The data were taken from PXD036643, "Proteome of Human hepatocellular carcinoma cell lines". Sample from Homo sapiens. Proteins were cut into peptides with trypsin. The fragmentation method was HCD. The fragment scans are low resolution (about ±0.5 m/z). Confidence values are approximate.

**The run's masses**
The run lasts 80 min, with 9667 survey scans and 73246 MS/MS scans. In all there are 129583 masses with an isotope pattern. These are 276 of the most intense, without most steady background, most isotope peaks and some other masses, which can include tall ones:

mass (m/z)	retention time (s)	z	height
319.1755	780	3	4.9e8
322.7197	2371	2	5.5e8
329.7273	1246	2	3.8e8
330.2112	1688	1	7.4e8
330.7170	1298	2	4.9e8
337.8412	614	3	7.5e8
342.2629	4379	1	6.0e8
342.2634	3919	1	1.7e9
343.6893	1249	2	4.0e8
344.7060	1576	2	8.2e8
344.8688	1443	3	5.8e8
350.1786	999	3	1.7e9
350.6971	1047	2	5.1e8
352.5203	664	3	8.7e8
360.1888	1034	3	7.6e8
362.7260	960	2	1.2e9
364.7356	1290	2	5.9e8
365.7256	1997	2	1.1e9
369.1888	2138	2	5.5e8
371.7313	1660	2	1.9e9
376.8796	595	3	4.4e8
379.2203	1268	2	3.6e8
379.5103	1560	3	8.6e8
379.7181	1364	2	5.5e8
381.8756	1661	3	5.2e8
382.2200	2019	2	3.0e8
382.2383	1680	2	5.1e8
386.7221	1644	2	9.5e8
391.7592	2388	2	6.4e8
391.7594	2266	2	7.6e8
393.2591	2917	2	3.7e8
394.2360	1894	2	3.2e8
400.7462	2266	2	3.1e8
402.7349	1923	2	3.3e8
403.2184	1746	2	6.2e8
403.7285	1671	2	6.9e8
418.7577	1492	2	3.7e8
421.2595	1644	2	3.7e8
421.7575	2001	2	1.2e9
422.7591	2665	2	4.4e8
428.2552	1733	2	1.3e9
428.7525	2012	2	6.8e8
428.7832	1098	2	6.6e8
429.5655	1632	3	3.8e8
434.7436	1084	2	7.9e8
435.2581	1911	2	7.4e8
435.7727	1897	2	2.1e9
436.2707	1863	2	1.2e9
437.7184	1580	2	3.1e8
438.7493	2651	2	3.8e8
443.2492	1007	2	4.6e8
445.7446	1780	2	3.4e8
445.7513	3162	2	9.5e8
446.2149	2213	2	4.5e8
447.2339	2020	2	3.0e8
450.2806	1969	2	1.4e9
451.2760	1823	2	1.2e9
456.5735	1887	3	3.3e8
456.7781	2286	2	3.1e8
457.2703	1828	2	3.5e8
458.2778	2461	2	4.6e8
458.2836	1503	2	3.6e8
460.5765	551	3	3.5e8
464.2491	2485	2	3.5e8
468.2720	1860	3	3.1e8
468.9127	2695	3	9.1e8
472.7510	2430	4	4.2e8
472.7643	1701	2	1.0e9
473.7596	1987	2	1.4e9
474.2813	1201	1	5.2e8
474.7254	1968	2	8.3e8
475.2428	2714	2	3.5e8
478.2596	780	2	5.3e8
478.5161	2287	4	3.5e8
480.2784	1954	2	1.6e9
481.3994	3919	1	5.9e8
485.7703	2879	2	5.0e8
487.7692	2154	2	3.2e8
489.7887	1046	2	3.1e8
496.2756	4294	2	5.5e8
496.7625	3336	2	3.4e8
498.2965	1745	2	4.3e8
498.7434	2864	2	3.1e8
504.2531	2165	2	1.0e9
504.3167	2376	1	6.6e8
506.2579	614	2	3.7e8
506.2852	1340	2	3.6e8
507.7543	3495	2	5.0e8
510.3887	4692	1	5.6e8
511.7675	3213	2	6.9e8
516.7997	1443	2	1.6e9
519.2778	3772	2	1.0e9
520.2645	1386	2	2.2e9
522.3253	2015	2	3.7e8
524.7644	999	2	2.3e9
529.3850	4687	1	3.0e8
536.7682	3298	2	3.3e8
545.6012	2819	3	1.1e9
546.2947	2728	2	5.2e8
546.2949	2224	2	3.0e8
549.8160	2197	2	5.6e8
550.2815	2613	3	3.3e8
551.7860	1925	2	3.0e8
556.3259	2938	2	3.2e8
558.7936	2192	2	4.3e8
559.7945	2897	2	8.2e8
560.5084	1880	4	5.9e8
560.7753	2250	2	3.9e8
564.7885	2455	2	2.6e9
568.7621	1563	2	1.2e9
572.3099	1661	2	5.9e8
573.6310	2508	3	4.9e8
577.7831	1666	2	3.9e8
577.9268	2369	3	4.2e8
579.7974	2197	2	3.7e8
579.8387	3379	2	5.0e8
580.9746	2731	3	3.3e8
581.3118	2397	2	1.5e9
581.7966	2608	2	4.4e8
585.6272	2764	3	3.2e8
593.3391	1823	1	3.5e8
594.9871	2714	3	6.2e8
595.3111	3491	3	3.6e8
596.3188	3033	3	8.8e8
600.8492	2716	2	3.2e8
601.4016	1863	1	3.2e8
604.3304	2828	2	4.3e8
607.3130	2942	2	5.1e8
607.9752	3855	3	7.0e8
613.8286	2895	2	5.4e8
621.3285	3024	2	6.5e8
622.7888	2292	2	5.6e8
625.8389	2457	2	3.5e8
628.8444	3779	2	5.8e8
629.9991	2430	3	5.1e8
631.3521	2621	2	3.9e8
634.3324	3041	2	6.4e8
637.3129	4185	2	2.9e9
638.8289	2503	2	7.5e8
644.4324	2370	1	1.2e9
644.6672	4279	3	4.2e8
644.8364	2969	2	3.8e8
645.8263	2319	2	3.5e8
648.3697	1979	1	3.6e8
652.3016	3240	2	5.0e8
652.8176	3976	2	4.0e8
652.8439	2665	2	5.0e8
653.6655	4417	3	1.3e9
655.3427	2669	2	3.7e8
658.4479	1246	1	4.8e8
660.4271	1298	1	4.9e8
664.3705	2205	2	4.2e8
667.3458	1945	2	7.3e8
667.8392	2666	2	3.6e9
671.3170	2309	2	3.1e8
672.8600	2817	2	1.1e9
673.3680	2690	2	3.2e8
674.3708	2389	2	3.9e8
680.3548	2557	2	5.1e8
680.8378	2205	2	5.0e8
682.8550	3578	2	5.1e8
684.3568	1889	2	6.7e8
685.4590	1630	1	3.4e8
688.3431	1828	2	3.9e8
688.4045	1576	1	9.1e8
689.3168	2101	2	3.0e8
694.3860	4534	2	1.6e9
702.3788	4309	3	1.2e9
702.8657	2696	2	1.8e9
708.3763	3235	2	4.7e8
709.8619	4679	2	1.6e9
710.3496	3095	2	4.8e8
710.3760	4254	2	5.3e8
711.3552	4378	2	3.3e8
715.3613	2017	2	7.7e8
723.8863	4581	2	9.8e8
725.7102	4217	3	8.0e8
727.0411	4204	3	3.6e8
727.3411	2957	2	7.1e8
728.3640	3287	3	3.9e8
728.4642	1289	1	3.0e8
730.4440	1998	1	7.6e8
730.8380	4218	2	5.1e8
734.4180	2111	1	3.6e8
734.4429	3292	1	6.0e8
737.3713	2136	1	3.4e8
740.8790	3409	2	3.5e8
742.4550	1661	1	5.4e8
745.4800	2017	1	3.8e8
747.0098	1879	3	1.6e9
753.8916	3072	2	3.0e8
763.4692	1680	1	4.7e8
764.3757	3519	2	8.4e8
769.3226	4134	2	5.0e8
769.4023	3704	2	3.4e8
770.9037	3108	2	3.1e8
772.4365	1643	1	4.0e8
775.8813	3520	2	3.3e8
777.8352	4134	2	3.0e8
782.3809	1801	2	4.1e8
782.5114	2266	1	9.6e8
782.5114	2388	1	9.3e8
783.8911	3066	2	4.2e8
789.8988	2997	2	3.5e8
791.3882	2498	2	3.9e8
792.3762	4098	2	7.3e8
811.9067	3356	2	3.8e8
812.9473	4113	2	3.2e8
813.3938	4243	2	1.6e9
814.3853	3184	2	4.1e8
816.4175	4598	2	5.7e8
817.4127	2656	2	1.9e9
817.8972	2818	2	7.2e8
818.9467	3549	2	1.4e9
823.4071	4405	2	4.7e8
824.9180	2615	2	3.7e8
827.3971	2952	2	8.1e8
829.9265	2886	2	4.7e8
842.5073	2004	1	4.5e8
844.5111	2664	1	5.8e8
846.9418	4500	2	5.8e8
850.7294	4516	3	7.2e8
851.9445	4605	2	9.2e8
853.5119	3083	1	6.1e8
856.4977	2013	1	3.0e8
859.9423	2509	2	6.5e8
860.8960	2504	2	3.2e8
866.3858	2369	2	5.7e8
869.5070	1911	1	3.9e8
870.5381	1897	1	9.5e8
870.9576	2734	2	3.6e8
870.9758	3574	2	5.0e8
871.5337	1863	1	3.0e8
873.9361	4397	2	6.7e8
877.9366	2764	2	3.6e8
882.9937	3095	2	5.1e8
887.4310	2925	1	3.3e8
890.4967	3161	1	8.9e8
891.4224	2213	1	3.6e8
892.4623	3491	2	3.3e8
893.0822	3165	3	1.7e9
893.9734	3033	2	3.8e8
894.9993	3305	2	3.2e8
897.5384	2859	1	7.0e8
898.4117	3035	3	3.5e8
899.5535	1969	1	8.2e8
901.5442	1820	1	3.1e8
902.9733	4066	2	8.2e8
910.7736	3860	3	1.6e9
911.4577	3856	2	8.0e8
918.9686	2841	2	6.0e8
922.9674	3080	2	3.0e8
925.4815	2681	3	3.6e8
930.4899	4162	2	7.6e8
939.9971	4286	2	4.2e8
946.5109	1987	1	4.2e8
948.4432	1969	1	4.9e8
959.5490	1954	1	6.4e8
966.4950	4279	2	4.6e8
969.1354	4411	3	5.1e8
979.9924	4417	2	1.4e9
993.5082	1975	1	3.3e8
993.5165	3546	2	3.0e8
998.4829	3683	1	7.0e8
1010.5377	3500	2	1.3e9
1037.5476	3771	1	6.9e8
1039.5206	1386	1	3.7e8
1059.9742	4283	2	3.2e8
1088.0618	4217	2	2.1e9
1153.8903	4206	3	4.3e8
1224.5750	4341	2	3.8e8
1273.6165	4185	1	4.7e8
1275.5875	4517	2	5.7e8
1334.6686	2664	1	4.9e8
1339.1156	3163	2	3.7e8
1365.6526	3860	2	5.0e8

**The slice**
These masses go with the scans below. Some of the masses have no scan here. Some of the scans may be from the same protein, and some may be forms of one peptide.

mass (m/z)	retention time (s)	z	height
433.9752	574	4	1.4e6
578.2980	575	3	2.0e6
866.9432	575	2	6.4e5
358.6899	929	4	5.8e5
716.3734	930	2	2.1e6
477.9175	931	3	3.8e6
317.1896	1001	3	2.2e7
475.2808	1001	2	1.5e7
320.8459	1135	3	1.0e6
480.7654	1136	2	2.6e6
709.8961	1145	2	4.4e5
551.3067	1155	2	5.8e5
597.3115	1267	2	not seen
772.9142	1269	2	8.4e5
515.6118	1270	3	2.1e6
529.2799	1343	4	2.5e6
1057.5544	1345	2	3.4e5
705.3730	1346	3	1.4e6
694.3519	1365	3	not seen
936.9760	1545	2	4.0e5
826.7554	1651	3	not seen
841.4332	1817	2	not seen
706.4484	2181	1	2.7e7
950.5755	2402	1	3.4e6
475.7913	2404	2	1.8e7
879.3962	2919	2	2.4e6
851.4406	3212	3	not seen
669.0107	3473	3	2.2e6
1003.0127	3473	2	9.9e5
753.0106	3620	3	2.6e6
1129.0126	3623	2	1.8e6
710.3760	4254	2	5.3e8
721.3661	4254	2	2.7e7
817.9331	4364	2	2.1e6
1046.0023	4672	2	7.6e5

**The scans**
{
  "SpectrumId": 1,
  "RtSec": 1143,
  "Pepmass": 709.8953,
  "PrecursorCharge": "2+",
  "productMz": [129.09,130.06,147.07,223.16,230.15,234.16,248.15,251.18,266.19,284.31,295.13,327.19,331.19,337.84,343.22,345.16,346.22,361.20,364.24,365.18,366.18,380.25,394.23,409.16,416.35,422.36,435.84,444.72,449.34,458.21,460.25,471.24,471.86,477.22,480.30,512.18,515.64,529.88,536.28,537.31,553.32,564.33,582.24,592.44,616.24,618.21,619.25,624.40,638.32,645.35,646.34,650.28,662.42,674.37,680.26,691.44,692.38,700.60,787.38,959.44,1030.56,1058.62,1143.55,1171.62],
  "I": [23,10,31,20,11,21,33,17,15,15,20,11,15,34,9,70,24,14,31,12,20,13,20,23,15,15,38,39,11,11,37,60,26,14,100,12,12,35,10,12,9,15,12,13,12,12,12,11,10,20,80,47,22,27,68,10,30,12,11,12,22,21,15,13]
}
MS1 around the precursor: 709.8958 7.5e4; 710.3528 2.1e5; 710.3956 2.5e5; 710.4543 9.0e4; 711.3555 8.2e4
Possible identities:
- RHDQHITAVLTK, very strong, 99%
From: RNA polymerase II-associated protein 1 (RPAP1, Q9BWH6)
Peak identities:
129.09,a1 or y1-H2O
147.07,y1
230.15,y2-H2O
248.15,y2
266.19,a2
343.22,y3-H2O
361.20,y3
394.23,b6^2
409.16,b3
444.72,b7^2
460.25,y4
480.30,b8^2
529.88,b9^2
537.31,b4
646.34,a5
674.37,b5
787.38,b6
959.44,b8
1030.56,a9
1058.62,b9
1171.62,b10

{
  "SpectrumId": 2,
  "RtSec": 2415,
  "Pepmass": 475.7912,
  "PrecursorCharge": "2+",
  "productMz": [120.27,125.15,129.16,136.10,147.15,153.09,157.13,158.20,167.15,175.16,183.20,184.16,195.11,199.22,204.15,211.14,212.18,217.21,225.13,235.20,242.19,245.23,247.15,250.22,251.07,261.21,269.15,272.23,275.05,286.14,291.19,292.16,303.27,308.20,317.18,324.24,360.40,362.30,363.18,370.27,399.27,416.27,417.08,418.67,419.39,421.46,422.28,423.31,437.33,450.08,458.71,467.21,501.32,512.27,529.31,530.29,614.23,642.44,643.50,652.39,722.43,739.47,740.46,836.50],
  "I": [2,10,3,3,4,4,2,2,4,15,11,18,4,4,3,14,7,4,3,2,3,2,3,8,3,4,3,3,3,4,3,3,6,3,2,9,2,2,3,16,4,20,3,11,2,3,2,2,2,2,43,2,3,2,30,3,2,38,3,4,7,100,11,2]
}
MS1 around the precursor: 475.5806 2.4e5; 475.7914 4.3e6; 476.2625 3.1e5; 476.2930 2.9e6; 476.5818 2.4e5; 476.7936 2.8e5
Possible identities:
- NPPLILQR, very strong, 99%
From: E3 ubiquitin-protein ligase HUWE1 (HUWE1, Q7Z6Z7)
Peak identities:
157.13,y1-H2O
175.16,y1
184.16,a2
195.11,b2-NH3
286.14,y2-NH3
291.19,b3-H2O
292.16,b3-NH3
303.27,y2
370.27,y6^2
399.27,y3-NH3
416.27,y3
417.08,y3 isotope
418.67,y7^2
422.28,b4
529.31,y4
530.29,y4 isotope
642.44,y5
643.50,y5 isotope
722.43,y6-NH3
739.47,y6
740.46,y6 isotope
836.50,y7

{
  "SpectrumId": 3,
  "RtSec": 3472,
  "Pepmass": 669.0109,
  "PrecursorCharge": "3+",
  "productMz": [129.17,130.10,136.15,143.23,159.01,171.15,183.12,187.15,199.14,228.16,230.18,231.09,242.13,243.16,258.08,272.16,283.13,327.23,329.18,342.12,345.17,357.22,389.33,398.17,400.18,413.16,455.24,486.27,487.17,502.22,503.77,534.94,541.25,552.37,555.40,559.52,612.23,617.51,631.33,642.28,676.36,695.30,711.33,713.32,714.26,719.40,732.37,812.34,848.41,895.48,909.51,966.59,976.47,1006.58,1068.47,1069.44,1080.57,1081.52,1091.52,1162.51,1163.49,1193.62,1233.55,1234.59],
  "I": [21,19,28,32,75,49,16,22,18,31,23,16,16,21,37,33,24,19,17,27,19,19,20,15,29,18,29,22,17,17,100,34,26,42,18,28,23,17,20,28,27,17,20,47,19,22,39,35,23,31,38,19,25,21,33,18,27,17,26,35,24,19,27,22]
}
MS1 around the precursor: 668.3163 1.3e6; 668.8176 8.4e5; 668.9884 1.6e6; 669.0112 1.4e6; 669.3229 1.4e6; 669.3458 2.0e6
Possible identities:
- TPEDAQAVINAYTEINKK, very strong, 99%
From: La-related protein 7 (LARP7, Q4G0J3)
Peak identities:
136.15,imm. Y
171.15,a2
199.14,b2
389.33,y3
502.22,y4
541.25,y9^2
631.33,y5
642.28,b6
695.30,b7-H2O
713.32,b7
714.26,b7 isotope
732.37,y6
812.34,b8
895.48,y7
966.59,y8
1080.57,y9
1081.52,y9 isotope
1193.62,y10

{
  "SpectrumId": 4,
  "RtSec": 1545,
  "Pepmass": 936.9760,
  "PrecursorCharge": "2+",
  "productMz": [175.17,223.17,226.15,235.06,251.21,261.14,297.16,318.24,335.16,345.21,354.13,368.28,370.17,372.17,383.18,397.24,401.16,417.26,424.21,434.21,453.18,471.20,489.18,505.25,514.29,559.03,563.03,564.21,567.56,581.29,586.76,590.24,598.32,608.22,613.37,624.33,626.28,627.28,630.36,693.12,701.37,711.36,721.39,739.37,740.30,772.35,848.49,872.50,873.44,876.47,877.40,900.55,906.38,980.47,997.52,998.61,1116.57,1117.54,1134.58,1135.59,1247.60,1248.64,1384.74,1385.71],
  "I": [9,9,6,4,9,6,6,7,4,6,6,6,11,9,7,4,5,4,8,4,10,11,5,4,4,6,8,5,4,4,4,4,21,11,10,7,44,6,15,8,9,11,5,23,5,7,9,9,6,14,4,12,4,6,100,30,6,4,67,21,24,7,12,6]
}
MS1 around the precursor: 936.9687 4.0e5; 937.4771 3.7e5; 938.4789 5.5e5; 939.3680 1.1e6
Possible identities:
- SGGSTVHIHPQAAPVVC(cam)R, very strong, 99%
From: E3 ubiquitin-protein ligase HUWE1 (HUWE1, Q7Z6Z7)
Peak identities:
175.17,y1
261.14,a4
335.16,y2
372.17,b5-H2O
417.26,y3-NH3
434.21,y3
471.20,b6-H2O
489.18,b6
598.32,a7
608.22,b7-H2O
613.37,y5-NH3 or b13-H2O^2
624.33,y11^2
626.28,b7
627.28,b7 isotope
630.36,y5
693.12,y12^2
701.37,y6
711.36,a8
721.39,b8-H2O
739.37,b8
740.30,b8 isotope
772.35,y7
876.47,b9
877.40,b9 isotope
900.55,y8
980.47,y9-NH3
997.52,y9
998.61,y9 isotope
1116.57,y10-H2O
1134.58,y10
1135.59,y10 isotope
1247.60,y11
1248.64,y11 isotope
1384.74,y12
1385.71,y12 isotope

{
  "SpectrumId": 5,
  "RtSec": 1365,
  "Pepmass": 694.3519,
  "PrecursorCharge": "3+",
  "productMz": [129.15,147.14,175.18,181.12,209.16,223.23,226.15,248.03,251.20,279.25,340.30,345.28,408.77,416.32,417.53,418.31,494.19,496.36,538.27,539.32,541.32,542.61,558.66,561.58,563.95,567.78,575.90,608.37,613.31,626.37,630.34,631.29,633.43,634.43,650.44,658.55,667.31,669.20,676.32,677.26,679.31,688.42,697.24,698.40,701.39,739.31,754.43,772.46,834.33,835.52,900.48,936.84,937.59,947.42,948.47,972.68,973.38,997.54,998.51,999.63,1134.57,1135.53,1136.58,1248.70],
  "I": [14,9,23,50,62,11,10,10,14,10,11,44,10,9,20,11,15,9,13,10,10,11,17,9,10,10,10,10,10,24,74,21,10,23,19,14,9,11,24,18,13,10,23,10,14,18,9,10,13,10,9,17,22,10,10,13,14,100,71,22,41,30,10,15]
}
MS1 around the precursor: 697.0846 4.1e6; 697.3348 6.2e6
Compared with scan 4, the neutral mass is about 208.10 Da heavier. The peaks in common include scan 4's y1, y5, y6, y7, y8, y9 and y10. Shifted by that mass: that scan's b6 to 697.24 (b8 here), b7 to 834.33 (b9 here), b8 to 947.42 (b10 here).
Possible identities:
- HASGGSTVHIHPQAAPVVC(cam)R, very strong, 99%
From: E3 ubiquitin-protein ligase HUWE1 (HUWE1, Q7Z6Z7)
Peak identities:
175.18,y1
181.12,a2
209.16,b2
567.78,y10^2
613.31,y5-NH3
630.34,y5
631.29,y5 isotope
679.31,b8-H2O
688.42,precursor-H2O^3
697.24,b8
698.40,b8 isotope
701.39,y6
754.43,y7-H2O
772.46,y7
834.33,b9
900.48,y8
936.84,y18^2
947.42,b10
972.68,y19^2
997.54,y9
998.51,y9 isotope
1134.57,y10
1135.53,y10 isotope

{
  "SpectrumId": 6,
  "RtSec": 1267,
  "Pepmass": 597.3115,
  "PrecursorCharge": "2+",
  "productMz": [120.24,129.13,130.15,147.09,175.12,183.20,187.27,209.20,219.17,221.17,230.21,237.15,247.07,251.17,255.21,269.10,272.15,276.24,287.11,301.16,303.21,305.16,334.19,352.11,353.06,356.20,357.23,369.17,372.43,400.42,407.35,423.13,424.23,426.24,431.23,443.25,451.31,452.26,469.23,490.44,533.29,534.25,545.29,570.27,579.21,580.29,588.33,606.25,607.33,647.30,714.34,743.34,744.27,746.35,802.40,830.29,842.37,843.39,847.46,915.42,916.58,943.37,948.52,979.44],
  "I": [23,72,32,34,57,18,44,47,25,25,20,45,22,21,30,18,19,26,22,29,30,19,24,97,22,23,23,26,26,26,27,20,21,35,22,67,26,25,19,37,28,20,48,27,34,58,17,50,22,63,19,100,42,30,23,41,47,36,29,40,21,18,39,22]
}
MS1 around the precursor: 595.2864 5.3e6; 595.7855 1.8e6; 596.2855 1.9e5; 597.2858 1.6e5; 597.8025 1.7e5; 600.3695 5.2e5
Possible identities:
- TIHVHYPGNR, very strong, 99%
From: E3 ubiquitin-protein ligase HUWE1 (HUWE1, Q7Z6Z7)
Peak identities:
175.12,y1
272.15,y2-NH3
334.19,b3-H2O
352.11,b3
353.06,b3 isotope
372.43,y6^2
443.25,y4
451.31,b4
490.44,y8^2
570.27,b5-H2O
606.25,y5
607.33,y5 isotope
743.34,y6
744.27,y6 isotope
842.37,y7
979.44,y8

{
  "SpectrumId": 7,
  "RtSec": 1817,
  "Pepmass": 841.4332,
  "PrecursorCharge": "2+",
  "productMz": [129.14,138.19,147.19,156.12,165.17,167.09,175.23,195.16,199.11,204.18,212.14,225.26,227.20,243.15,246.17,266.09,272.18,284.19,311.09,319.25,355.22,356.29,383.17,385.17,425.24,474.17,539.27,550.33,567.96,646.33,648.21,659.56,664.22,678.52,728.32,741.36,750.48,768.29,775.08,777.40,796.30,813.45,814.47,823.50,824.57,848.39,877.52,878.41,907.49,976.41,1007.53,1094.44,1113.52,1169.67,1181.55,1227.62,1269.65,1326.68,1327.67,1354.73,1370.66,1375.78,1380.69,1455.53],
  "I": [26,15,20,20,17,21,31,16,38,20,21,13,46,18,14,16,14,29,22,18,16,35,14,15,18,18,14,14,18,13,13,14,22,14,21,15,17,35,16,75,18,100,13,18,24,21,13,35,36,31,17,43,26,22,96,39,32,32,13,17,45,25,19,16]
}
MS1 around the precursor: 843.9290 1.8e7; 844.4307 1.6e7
Possible identities:
- ILEVNHVNVEGATHK, carrying a sodium ion in place of a proton (+21.982 Da) at an undetermined site, strong, 90%
From: Sorting nexin-27 (SNX27, Q96L92)
Peak identities:
129.14,y1-H2O
147.19,y1
199.11,a2
227.20,b2
266.09,y2-H2O
284.19,y2
356.29,b3
385.17,y3
646.33,y6-H2O
664.22,y6 or y12^2
728.32,y13^2
877.52,y8
976.41,y9
1113.52,y10
1169.67,b10
1227.62,y11
1326.68,y12
1327.67,y12 isotope
1380.69,b13-H2O

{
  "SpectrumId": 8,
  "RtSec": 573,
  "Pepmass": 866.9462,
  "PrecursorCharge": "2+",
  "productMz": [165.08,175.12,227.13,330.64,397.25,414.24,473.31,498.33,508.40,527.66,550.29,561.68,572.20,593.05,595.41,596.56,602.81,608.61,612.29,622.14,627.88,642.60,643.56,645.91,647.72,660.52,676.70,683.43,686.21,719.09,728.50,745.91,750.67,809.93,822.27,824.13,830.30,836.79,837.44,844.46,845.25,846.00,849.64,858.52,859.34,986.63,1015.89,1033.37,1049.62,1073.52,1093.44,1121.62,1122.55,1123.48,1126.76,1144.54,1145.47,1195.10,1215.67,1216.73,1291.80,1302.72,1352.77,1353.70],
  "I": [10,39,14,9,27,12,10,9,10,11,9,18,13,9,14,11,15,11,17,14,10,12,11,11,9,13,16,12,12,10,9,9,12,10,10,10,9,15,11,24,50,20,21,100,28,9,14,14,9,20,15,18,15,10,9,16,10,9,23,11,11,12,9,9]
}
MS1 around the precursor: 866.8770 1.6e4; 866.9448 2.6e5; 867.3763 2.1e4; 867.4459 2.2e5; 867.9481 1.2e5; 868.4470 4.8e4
Possible identities:
- RSHHAASTTTAPTPAAR, very strong, 99%
From: E3 ubiquitin-protein ligase HUWE1 (HUWE1, Q7Z6Z7)
Peak identities:
175.12,y1
227.13,b2-NH3
397.25,y4-NH3
414.24,y4
498.33,y5-NH3
572.20,b5-NH3
595.41,y6-NH3
608.61,y13^2
612.29,y6
660.52,b6 or b13^2
683.43,y7
830.30,b8-H2O
986.63,y10
1073.52,y11
1121.62,b11
1122.55,b11 isotope
1144.54,y12
1145.47,y12 isotope
1215.67,y13
1216.73,y13 isotope
1302.72,b13-NH3
1352.77,y14
1353.70,y14 isotope

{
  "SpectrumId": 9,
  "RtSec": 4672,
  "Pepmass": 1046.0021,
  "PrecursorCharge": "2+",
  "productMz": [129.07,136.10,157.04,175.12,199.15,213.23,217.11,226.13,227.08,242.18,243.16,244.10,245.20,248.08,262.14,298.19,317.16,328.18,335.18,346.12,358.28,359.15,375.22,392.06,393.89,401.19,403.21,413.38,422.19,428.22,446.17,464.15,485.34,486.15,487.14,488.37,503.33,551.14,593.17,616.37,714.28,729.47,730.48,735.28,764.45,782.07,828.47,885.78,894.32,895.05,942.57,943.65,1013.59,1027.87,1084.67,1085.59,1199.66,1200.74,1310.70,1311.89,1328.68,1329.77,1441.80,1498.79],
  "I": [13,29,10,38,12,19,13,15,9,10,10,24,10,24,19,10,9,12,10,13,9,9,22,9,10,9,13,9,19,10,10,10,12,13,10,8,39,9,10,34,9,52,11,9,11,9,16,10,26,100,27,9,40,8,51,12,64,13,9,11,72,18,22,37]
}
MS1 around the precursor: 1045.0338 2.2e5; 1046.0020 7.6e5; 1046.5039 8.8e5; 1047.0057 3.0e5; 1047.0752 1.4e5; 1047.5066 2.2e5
Possible identities:
- SC(cam)SEEGLEDAANVLLQLSR, very strong, 99%
From: E3 ubiquitin-protein ligase HUWE1 (HUWE1, Q7Z6Z7)
Peak identities:
157.04,y1-H2O
175.12,y1
244.10,y2-H2O
248.08,b2
262.14,y2
317.16,b3-H2O
335.18,b3
358.28,y3-NH3
375.22,y3
446.17,b4-H2O
464.15,b4
485.34,y4-H2O
503.33,y4
593.17,b5
616.37,y5
729.47,y6
730.48,y6 isotope
735.28,a7
828.47,y7
942.57,y8
943.65,y8 isotope
1013.59,y9
1084.67,y10
1085.59,y10 isotope
1199.66,y11
1200.74,y11 isotope
1310.70,y12-H2O
1328.68,y12
1329.77,y12 isotope
1441.80,y13
1498.79,y14

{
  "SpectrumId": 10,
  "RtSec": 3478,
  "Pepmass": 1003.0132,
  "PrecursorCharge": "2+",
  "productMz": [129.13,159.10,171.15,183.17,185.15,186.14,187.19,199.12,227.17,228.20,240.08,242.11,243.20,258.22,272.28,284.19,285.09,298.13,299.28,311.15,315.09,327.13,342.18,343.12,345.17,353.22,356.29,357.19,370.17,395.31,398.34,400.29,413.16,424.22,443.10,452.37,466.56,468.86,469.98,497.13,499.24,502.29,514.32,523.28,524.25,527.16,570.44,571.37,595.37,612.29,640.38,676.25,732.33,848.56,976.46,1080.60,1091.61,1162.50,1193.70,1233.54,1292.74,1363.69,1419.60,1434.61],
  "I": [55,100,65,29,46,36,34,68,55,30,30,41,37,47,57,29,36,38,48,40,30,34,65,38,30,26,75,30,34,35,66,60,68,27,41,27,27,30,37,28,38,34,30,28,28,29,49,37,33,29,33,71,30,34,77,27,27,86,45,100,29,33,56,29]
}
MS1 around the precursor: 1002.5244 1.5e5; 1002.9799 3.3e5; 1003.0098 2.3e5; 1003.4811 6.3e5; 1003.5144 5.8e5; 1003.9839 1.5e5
Same neutral mass as scan 3, at another charge and at about the same time. The peaks in common include that scan's b2, y4, y6, y9 and y10.
Possible identities:
- TPEDAQAVINAYTEINKK, strong, 90%
From: La-related protein 7 (LARP7, Q4G0J3)
Peak identities:
129.13,y1-H2O
171.15,a2
199.12,b2
443.10,b4
497.13,b5-NH3
502.29,y4
514.32,b5
732.33,y6
1080.60,y9
1193.70,y10
1292.74,y11
1363.69,y12

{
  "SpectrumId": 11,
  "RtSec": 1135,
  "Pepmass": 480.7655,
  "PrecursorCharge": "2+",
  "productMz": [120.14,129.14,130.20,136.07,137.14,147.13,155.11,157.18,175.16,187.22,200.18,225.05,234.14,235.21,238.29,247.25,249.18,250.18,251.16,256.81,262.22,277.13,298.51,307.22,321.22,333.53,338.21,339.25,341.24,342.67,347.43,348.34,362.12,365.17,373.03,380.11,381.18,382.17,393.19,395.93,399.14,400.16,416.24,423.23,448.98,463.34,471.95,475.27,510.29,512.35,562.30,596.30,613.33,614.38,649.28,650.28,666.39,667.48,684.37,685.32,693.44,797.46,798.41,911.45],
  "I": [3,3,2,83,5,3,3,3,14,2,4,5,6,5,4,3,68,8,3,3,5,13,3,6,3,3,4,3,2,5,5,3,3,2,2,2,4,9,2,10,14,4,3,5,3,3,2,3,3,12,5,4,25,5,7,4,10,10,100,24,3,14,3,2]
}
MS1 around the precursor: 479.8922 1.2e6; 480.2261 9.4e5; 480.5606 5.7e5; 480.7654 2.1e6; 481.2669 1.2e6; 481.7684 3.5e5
Possible identities:
- YIATIHSR, very strong, 99%
From: Nuclear pore complex protein Nup205 (NUP205, Q92621)
Peak identities:
157.18,y1-H2O
175.16,y1
249.18,a2
262.22,y2
277.13,b2
342.67,y6^2
381.18,y3-H2O
382.17,y3-NH3
399.14,y3
400.16,y3 isotope
512.35,y4
562.30,b5
596.30,y5-NH3
613.33,y5
614.38,y5 isotope
666.39,y6-H2O
684.37,y6
685.32,y6 isotope
797.46,y7
798.41,y7 isotope

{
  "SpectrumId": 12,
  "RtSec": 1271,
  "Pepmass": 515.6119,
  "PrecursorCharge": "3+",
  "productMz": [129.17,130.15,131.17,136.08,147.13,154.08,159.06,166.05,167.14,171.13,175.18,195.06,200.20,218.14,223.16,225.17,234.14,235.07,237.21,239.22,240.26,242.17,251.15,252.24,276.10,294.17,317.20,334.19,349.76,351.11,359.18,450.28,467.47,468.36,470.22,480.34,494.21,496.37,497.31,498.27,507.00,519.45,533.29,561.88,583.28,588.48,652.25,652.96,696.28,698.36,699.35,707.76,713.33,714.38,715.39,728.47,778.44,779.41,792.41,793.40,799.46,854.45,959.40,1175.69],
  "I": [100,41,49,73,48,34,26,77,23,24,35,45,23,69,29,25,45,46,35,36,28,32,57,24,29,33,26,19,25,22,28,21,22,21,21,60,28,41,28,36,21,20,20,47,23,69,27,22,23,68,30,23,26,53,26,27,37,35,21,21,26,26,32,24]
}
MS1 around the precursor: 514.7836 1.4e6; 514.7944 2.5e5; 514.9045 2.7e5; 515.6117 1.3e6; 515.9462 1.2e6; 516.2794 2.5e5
Possible identities:
- LQKPSHC(cam)TIYVAK, very strong, 99%
From: Leucine--tRNA ligase, cytoplasmic (LARS1, Q9P2J5)
Peak identities:
129.17,y1-H2O
136.08,imm. Y
147.13,y1
159.06,y3^2
200.20,y2-H2O
218.14,y2
234.14,b4^2
242.17,b2
317.20,y3
450.28,b4-NH3
480.34,y4
496.37,y8^2
533.29,b9^2
588.48,y10^2
652.25,y11^2
854.45,y7
1175.69,y10

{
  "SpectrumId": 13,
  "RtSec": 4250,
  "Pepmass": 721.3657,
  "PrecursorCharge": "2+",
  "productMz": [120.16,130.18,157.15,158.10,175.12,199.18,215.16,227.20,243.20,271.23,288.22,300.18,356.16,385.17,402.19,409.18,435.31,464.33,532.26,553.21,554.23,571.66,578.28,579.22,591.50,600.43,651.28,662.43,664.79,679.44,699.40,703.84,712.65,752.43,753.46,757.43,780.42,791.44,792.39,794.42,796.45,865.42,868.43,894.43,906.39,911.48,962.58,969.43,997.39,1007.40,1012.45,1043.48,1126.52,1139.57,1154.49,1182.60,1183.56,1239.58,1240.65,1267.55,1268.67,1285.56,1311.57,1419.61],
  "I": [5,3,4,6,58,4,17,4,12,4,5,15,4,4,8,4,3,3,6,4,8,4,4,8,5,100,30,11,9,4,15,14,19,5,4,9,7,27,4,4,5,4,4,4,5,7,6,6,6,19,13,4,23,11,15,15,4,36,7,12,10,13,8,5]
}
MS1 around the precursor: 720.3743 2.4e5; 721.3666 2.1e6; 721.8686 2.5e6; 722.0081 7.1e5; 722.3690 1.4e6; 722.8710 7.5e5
Possible identities: no confident match

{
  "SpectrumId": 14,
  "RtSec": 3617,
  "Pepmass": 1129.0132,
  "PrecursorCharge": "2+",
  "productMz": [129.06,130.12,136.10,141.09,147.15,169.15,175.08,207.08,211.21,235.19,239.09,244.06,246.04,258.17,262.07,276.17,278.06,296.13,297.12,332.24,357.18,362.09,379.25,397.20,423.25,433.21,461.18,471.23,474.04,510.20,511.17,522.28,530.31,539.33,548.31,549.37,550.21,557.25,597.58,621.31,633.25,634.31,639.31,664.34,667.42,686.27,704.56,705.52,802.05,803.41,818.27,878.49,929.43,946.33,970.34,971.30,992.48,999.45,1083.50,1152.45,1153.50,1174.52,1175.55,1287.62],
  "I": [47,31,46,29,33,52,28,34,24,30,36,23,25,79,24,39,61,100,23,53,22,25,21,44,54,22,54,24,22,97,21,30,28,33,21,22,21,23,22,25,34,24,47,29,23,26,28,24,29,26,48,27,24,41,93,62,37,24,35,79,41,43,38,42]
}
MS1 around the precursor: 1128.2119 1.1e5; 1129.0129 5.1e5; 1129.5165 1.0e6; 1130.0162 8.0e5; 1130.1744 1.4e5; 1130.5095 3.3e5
Possible identities:
- SAHTC(cam)FNQLDLPAYESFEK, very strong, 99%
From: E3 ubiquitin-protein ligase HUWE1 (HUWE1, Q7Z6Z7)
Peak identities:
129.06,y1-H2O
136.10,imm. Y
141.09,b2-H2O
147.15,y1
276.17,y2
278.06,b3-H2O
296.13,b3
379.25,b4-H2O
397.20,b4
423.25,y3
510.20,y4
511.17,y4 isotope
530.31,b9^2
557.25,b5
621.31,y5-H2O
639.31,y5
686.27,b6-H2O
818.27,b7
929.43,b8-NH3
946.33,b8
970.34,y8
971.30,y8 isotope
1083.50,y9
1174.52,b10
1175.55,b10 isotope
1287.62,b11

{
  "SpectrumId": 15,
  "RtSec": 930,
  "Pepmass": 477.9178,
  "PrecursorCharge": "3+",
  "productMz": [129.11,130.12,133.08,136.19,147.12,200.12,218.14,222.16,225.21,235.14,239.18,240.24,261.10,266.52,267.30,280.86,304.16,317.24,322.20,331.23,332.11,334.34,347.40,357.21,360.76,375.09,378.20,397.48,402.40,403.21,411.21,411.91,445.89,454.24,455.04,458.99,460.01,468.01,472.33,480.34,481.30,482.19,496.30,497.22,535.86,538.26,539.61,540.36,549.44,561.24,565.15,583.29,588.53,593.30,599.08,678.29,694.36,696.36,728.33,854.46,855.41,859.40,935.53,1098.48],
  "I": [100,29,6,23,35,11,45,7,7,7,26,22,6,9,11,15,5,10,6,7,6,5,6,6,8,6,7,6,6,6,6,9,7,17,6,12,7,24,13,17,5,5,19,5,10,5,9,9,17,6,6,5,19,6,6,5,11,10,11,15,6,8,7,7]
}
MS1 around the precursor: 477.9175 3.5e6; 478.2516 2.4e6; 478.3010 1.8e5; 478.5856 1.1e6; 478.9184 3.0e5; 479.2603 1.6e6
Relative to scan 12, the neutral mass is about 113.08 Da lighter. The peaks in common include scan 12's y1, y2, y3, y4, y7, y8^2 and y10^2.
Possible identities:
- QKPSHC(cam)TIYVAK, very strong, 99%
From: Leucine--tRNA ligase, cytoplasmic (LARS1, Q9P2J5)
Peak identities:
129.11,y1-H2O or b2^2
136.19,imm. Y
147.12,y1
200.12,y2-H2O
218.14,y2
239.18,b2-H2O
280.86,b7^3 or b5-H2O^2
317.24,y3
411.21,b7-H2O^2
480.34,y4
481.30,y4 isotope
496.30,y8^2
539.61,y9^2
549.44,b9-H2O^2
561.24,b5-NH3
588.53,y10^2
593.30,y5
694.36,y6
854.46,y7
855.41,y7 isotope
1098.48,b9-NH3

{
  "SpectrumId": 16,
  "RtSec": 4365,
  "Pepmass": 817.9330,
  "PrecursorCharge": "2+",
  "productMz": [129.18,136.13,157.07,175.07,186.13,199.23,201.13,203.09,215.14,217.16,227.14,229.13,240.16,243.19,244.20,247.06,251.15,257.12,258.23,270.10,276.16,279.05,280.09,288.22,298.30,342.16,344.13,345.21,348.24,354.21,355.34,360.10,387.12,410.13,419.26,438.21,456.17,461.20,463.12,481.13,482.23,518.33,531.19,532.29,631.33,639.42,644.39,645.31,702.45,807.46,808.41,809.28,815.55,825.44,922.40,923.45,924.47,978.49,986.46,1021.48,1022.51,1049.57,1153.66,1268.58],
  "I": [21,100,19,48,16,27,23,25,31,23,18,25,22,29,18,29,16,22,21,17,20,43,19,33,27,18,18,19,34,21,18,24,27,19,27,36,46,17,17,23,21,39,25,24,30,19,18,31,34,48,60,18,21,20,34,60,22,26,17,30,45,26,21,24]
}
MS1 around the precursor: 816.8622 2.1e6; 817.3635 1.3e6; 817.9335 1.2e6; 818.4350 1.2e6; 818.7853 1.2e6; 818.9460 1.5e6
Possible identities:
- QGADTLAYIALLEEK, very strong, 99%
From: Metaxin-3 (MTX3, Q5HYI7)
Peak identities:
129.18,y1-H2O
136.13,imm. Y
186.13,b2
229.13,a3
240.16,b3-NH3
257.12,b3
276.16,y2
344.13,a4
354.21,b4-H2O
387.12,y3-H2O
456.17,b5-NH3
518.33,y4
631.33,y5
639.42,b7-H2O
702.45,y6
815.55,y7
978.49,y8
986.46,b10-H2O
1049.57,y9

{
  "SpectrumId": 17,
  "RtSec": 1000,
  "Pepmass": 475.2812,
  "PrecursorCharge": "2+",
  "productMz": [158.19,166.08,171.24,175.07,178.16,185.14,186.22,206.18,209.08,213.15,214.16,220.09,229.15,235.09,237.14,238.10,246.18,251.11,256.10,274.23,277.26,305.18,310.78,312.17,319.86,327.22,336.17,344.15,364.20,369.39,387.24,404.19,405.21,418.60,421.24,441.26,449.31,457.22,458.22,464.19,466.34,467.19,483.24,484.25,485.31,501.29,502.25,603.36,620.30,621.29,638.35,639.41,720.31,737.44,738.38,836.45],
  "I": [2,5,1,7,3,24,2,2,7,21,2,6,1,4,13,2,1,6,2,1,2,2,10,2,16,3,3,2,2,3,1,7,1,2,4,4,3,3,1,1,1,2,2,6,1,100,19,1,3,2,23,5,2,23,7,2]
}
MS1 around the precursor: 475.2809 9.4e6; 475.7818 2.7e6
Possible identities:
- LVVHPGTAR, very strong, 99%
From: Syntaxin-4 (STX4, Q12846)
Peak identities:
175.07,y1
185.14,a2
213.15,b2
246.18,y2
251.11,y5^2
310.78,y6-H2O^2
319.86,y6^2
369.39,y7^2
404.19,y4
405.21,y4 isotope
449.31,b4
483.24,y5-H2O
484.25,y5-NH3
485.31,y5-NH3 isotope
501.29,y5
502.25,y5 isotope
620.30,y6-H2O
638.35,y6
639.41,y6 isotope
737.44,y7
738.38,y7 isotope
836.45,y8

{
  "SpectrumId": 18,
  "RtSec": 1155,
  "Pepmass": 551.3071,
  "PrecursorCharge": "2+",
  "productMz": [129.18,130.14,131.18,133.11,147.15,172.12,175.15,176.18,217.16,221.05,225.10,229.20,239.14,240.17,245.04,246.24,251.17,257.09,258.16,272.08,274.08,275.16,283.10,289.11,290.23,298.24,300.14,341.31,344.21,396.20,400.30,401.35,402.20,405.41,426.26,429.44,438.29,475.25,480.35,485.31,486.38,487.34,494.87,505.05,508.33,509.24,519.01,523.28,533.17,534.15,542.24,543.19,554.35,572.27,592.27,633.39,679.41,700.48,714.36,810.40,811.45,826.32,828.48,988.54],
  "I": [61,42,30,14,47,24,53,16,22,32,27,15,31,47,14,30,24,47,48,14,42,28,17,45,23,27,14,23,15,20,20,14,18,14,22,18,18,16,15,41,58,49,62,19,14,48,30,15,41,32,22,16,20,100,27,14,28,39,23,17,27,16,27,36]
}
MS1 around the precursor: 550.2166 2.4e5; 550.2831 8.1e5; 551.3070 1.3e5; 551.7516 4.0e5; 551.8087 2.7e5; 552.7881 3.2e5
Possible identities:
- IC(cam)QKPSIQK, very strong, 99%
From: E3 ubiquitin-protein ligase HUWE1 (HUWE1, Q7Z6Z7)
Peak identities:
147.15,y1
246.24,a2
274.08,b2
275.16,y2
402.20,b3
475.25,y4
494.87,y8^2
542.24,precursor-H2O^2
554.35,y5-H2O
572.27,y5
700.48,y6
714.36,b6
810.40,b7-NH3
811.45,y7-NH3
828.48,y7
988.54,y8

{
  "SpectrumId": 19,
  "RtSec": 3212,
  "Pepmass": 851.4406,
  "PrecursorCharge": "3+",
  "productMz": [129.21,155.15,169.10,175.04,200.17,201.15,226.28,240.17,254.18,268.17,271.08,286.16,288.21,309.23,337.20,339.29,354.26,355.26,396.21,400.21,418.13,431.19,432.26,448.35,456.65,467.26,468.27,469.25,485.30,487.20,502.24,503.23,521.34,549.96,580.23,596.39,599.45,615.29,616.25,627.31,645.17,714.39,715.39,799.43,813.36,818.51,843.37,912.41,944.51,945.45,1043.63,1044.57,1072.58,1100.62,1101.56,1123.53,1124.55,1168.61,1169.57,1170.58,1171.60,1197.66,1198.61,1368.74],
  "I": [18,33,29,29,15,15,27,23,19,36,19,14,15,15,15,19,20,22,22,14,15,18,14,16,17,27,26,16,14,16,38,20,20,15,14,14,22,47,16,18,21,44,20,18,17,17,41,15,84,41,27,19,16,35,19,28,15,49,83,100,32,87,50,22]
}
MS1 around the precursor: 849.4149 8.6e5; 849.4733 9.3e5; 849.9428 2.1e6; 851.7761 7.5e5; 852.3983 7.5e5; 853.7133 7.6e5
Possible identities:
- TAPSTNSSAPAVVGNPGVTEVLAQQR with an M+1 precursor, strong, 90%
From: a variant or close relative of E3 ubiquitin-protein ligase HUWE1 (HUWE1, Q7Z6Z7)
Peak identities:
155.15,b2-H2O
175.04,y1
286.16,y2-NH3
431.19,y3
502.24,y4
599.45,y11^2
615.29,y5
616.25,y5 isotope
714.39,y6
715.39,y6 isotope
799.43,b9-H2O
843.37,y7
944.51,y8
945.45,y8 isotope
1043.63,y9
1044.57,y9 isotope
1100.62,y10
1101.56,y10 isotope
1197.66,y11
1198.61,y11 isotope
1368.74,y13

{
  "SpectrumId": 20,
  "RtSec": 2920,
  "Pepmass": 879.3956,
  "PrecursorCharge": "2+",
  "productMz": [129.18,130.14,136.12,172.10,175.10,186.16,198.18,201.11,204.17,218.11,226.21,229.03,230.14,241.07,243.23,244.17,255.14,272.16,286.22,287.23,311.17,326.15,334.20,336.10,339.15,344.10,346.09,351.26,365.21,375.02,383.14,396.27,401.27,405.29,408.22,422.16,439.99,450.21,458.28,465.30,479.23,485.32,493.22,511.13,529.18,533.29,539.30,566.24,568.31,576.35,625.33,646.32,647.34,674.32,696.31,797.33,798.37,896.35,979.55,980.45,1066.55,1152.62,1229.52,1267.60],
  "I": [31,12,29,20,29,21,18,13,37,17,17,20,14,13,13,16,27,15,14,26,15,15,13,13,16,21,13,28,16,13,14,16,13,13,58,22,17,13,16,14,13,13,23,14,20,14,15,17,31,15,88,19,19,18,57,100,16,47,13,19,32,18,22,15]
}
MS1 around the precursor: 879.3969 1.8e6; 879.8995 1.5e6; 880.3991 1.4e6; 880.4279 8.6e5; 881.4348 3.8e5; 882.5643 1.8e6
Possible identities:
- AGGGGGGDYGLVTAGC(cam)GFGK, very strong, 99%
From: Protein phosphatase PTC7 homolog (PPTC7, Q8NI37)
Peak identities:
129.18,b2
136.12,imm. Y
186.16,b3 or y2-H2O
204.17,y2
243.23,b4
272.16,a5
334.20,y3-NH3
339.15,b6-H2O
351.26,y3
396.27,b7-H2O
408.22,y4
511.13,b8-H2O
529.18,b8
568.31,y5
625.33,y6
674.32,b9-H2O
696.31,y7
797.33,y8
798.37,y8 isotope
896.35,y9
1066.55,y11
1229.52,y12

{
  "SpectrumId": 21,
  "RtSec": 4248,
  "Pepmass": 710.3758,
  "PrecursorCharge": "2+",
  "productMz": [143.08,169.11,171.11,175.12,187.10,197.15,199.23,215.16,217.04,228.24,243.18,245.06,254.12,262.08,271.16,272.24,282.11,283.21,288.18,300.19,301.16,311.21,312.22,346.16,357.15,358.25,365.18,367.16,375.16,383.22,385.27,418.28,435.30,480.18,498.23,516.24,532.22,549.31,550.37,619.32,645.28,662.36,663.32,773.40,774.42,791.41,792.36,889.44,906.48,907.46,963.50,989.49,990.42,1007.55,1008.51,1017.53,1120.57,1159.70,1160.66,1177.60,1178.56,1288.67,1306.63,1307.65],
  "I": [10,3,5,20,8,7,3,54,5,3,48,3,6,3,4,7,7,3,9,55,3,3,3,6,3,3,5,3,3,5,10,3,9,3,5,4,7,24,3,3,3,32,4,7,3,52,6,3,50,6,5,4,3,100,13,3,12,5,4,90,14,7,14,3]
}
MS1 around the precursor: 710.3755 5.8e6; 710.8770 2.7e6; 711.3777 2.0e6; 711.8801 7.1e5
Possible identities:
- LEGLTDEINFLR, very strong, 99%
From: Keratin, type II cytoskeletal 8 (KRT8, P05787) (or a close relative)
Peak identities:
175.12,y1
215.16,a2
243.18,b2
271.16,y2-NH3
272.24,a3
282.11,b3-H2O
288.18,y2
300.19,b3
385.27,a4
418.28,y3-NH3
435.30,y3
532.22,y4-NH3
549.31,y4
550.37,y4 isotope
662.36,y5
663.32,y5 isotope
773.40,y6-H2O
791.41,y6
792.36,y6 isotope
889.44,y7-NH3
906.48,y7
907.46,y7 isotope
989.49,y8-H2O
1007.55,y8
1008.51,y8 isotope
1120.57,y9
1159.70,y10-H2O
1177.60,y10
1178.56,y10 isotope
1288.67,y11-H2O
1306.63,y11
1307.65,y11 isotope

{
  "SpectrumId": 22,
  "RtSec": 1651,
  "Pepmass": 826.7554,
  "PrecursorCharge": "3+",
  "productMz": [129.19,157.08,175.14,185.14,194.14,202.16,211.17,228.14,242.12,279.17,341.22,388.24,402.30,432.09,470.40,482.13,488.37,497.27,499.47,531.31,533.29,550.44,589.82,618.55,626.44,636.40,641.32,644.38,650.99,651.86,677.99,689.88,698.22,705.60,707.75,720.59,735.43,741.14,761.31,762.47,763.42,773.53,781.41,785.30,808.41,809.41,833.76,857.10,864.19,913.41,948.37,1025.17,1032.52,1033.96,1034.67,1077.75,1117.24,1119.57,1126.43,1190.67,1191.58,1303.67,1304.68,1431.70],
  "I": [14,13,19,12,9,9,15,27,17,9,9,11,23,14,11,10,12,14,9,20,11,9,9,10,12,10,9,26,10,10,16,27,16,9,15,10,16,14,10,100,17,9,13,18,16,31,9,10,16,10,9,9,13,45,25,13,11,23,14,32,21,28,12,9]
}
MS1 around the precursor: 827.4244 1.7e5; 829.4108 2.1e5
Possible identities:
- VQPSPGSVGTHQLASGGHHIEVQR, very strong, 99%
From: PHD finger protein 12 (PHF12, Q96QT6)
Peak identities:
157.08,y1-H2O
175.14,y1
228.14,b2
402.30,y3
488.37,y8^2
531.31,y4
644.38,y5
689.88,y20^3
781.41,y6
809.41,b9
864.19,y16^2
913.41,y17^2
1025.17,y20-H2O^2
1032.52,y9
1033.96,y20^2
1077.75,y21^2
1117.24,y22-H2O^2
1119.57,y10
1190.67,y11
1191.58,y11 isotope
1303.67,y12
1304.68,y12 isotope
1431.70,y13

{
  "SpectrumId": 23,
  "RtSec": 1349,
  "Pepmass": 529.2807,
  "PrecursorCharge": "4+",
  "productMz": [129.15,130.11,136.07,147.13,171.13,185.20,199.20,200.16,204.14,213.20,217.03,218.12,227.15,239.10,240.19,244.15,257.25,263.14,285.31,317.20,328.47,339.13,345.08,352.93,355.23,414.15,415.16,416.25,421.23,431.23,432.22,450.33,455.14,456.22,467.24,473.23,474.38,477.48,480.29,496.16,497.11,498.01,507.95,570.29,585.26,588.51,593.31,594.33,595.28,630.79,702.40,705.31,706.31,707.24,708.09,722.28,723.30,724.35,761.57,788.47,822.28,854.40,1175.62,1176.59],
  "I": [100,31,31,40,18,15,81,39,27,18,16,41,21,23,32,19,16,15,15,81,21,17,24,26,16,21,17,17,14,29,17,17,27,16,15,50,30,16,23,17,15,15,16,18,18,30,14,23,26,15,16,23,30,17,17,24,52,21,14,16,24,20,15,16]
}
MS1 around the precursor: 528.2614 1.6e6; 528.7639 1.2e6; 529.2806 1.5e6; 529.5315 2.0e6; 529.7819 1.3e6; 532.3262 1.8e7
Relative to scan 12, the neutral mass is about 569.28 Da heavier. The peaks in common include that scan's y1, y2, y3, y4, y7, y10 and y10^2.
Possible identities:
- TDKQPLQKPSHC(cam)TIYVAK, very strong, 99%
From: Leucine--tRNA ligase, cytoplasmic (LARS1, Q9P2J5)
Peak identities:
129.15,y1-H2O
136.07,imm. Y
147.13,y1
217.03,b2
218.12,y2
317.20,y3
345.08,b3
421.23,b11^3
455.14,b4-H2O
473.23,b4
480.29,y4
570.29,b5
588.51,y10^2
593.31,y5
630.79,b11^2
761.57,b13^2
854.40,y7
1175.62,y10

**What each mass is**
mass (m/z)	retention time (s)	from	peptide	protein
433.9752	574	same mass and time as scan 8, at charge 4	RSHHAASTTTAPTPAAR	HUWE1
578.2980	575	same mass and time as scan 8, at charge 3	RSHHAASTTTAPTPAAR	HUWE1
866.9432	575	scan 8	RSHHAASTTTAPTPAAR	HUWE1
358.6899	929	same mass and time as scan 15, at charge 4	QKPSHC(cam)TIYVAK	LARS1
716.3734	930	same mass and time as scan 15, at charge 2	QKPSHC(cam)TIYVAK	LARS1
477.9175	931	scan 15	QKPSHC(cam)TIYVAK	LARS1
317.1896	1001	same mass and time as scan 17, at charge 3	LVVHPGTAR	STX4
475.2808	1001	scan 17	LVVHPGTAR	STX4
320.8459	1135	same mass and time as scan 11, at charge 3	YIATIHSR	NUP205
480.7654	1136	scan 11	YIATIHSR	NUP205
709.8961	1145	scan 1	RHDQHITAVLTK	RPAP1
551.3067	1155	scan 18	IC(cam)QKPSIQK	HUWE1
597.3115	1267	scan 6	TIHVHYPGNR	HUWE1
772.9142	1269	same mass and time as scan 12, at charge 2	LQKPSHC(cam)TIYVAK	LARS1
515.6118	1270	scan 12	LQKPSHC(cam)TIYVAK	LARS1
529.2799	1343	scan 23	TDKQPLQKPSHC(cam)TIYVAK	LARS1
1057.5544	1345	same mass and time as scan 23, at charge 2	TDKQPLQKPSHC(cam)TIYVAK	LARS1
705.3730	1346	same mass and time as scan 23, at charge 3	TDKQPLQKPSHC(cam)TIYVAK	LARS1
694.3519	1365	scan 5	HASGGSTVHIHPQAAPVVC(cam)R	HUWE1
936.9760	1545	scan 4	SGGSTVHIHPQAAPVVC(cam)R	HUWE1
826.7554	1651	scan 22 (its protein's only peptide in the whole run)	VQPSPGSVGTHQLASGGHHIEVQR	PHF12 (rests on one peptide)
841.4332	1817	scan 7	ILEVNHVNVEGATHK plus a sodium ion in place of a proton (+21.982 Da), site not determined	SNX27
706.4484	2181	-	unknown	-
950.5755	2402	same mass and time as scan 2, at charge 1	NPPLILQR	HUWE1
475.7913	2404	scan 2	NPPLILQR	HUWE1
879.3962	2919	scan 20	AGGGGGGDYGLVTAGC(cam)GFGK	PPTC7
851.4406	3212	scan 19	TAPSTNSSAPAVVGNPGVTEVLAQQR with an M+1 precursor	a variant or close relative of HUWE1
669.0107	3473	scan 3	TPEDAQAVINAYTEINKK	LARP7
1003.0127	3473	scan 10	TPEDAQAVINAYTEINKK	LARP7
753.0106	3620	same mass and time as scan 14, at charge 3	SAHTC(cam)FNQLDLPAYESFEK	HUWE1
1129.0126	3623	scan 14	SAHTC(cam)FNQLDLPAYESFEK	HUWE1
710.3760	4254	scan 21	LEGLTDEINFLR	KRT8 (or a close relative)
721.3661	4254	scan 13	unknown	-
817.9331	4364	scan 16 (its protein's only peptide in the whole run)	QGADTLAYIALLEEK	MTX3 (rests on one peptide)
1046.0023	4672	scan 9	SC(cam)SEEGLEDAANVLLQLSR	HUWE1

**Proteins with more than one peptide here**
- Scans 2, 4, 5, 6, 8, 9, 14, 18 and 19: 9 peptides of E3 ubiquitin-protein ligase HUWE1 (HUWE1, Q7Z6Z7) or of its close relatives.
- Scans 12, 15 and 23: 3 peptides of Leucine--tRNA ligase, cytoplasmic (LARS1, Q9P2J5). These scans cover residues 925-942 of its 1176 residues.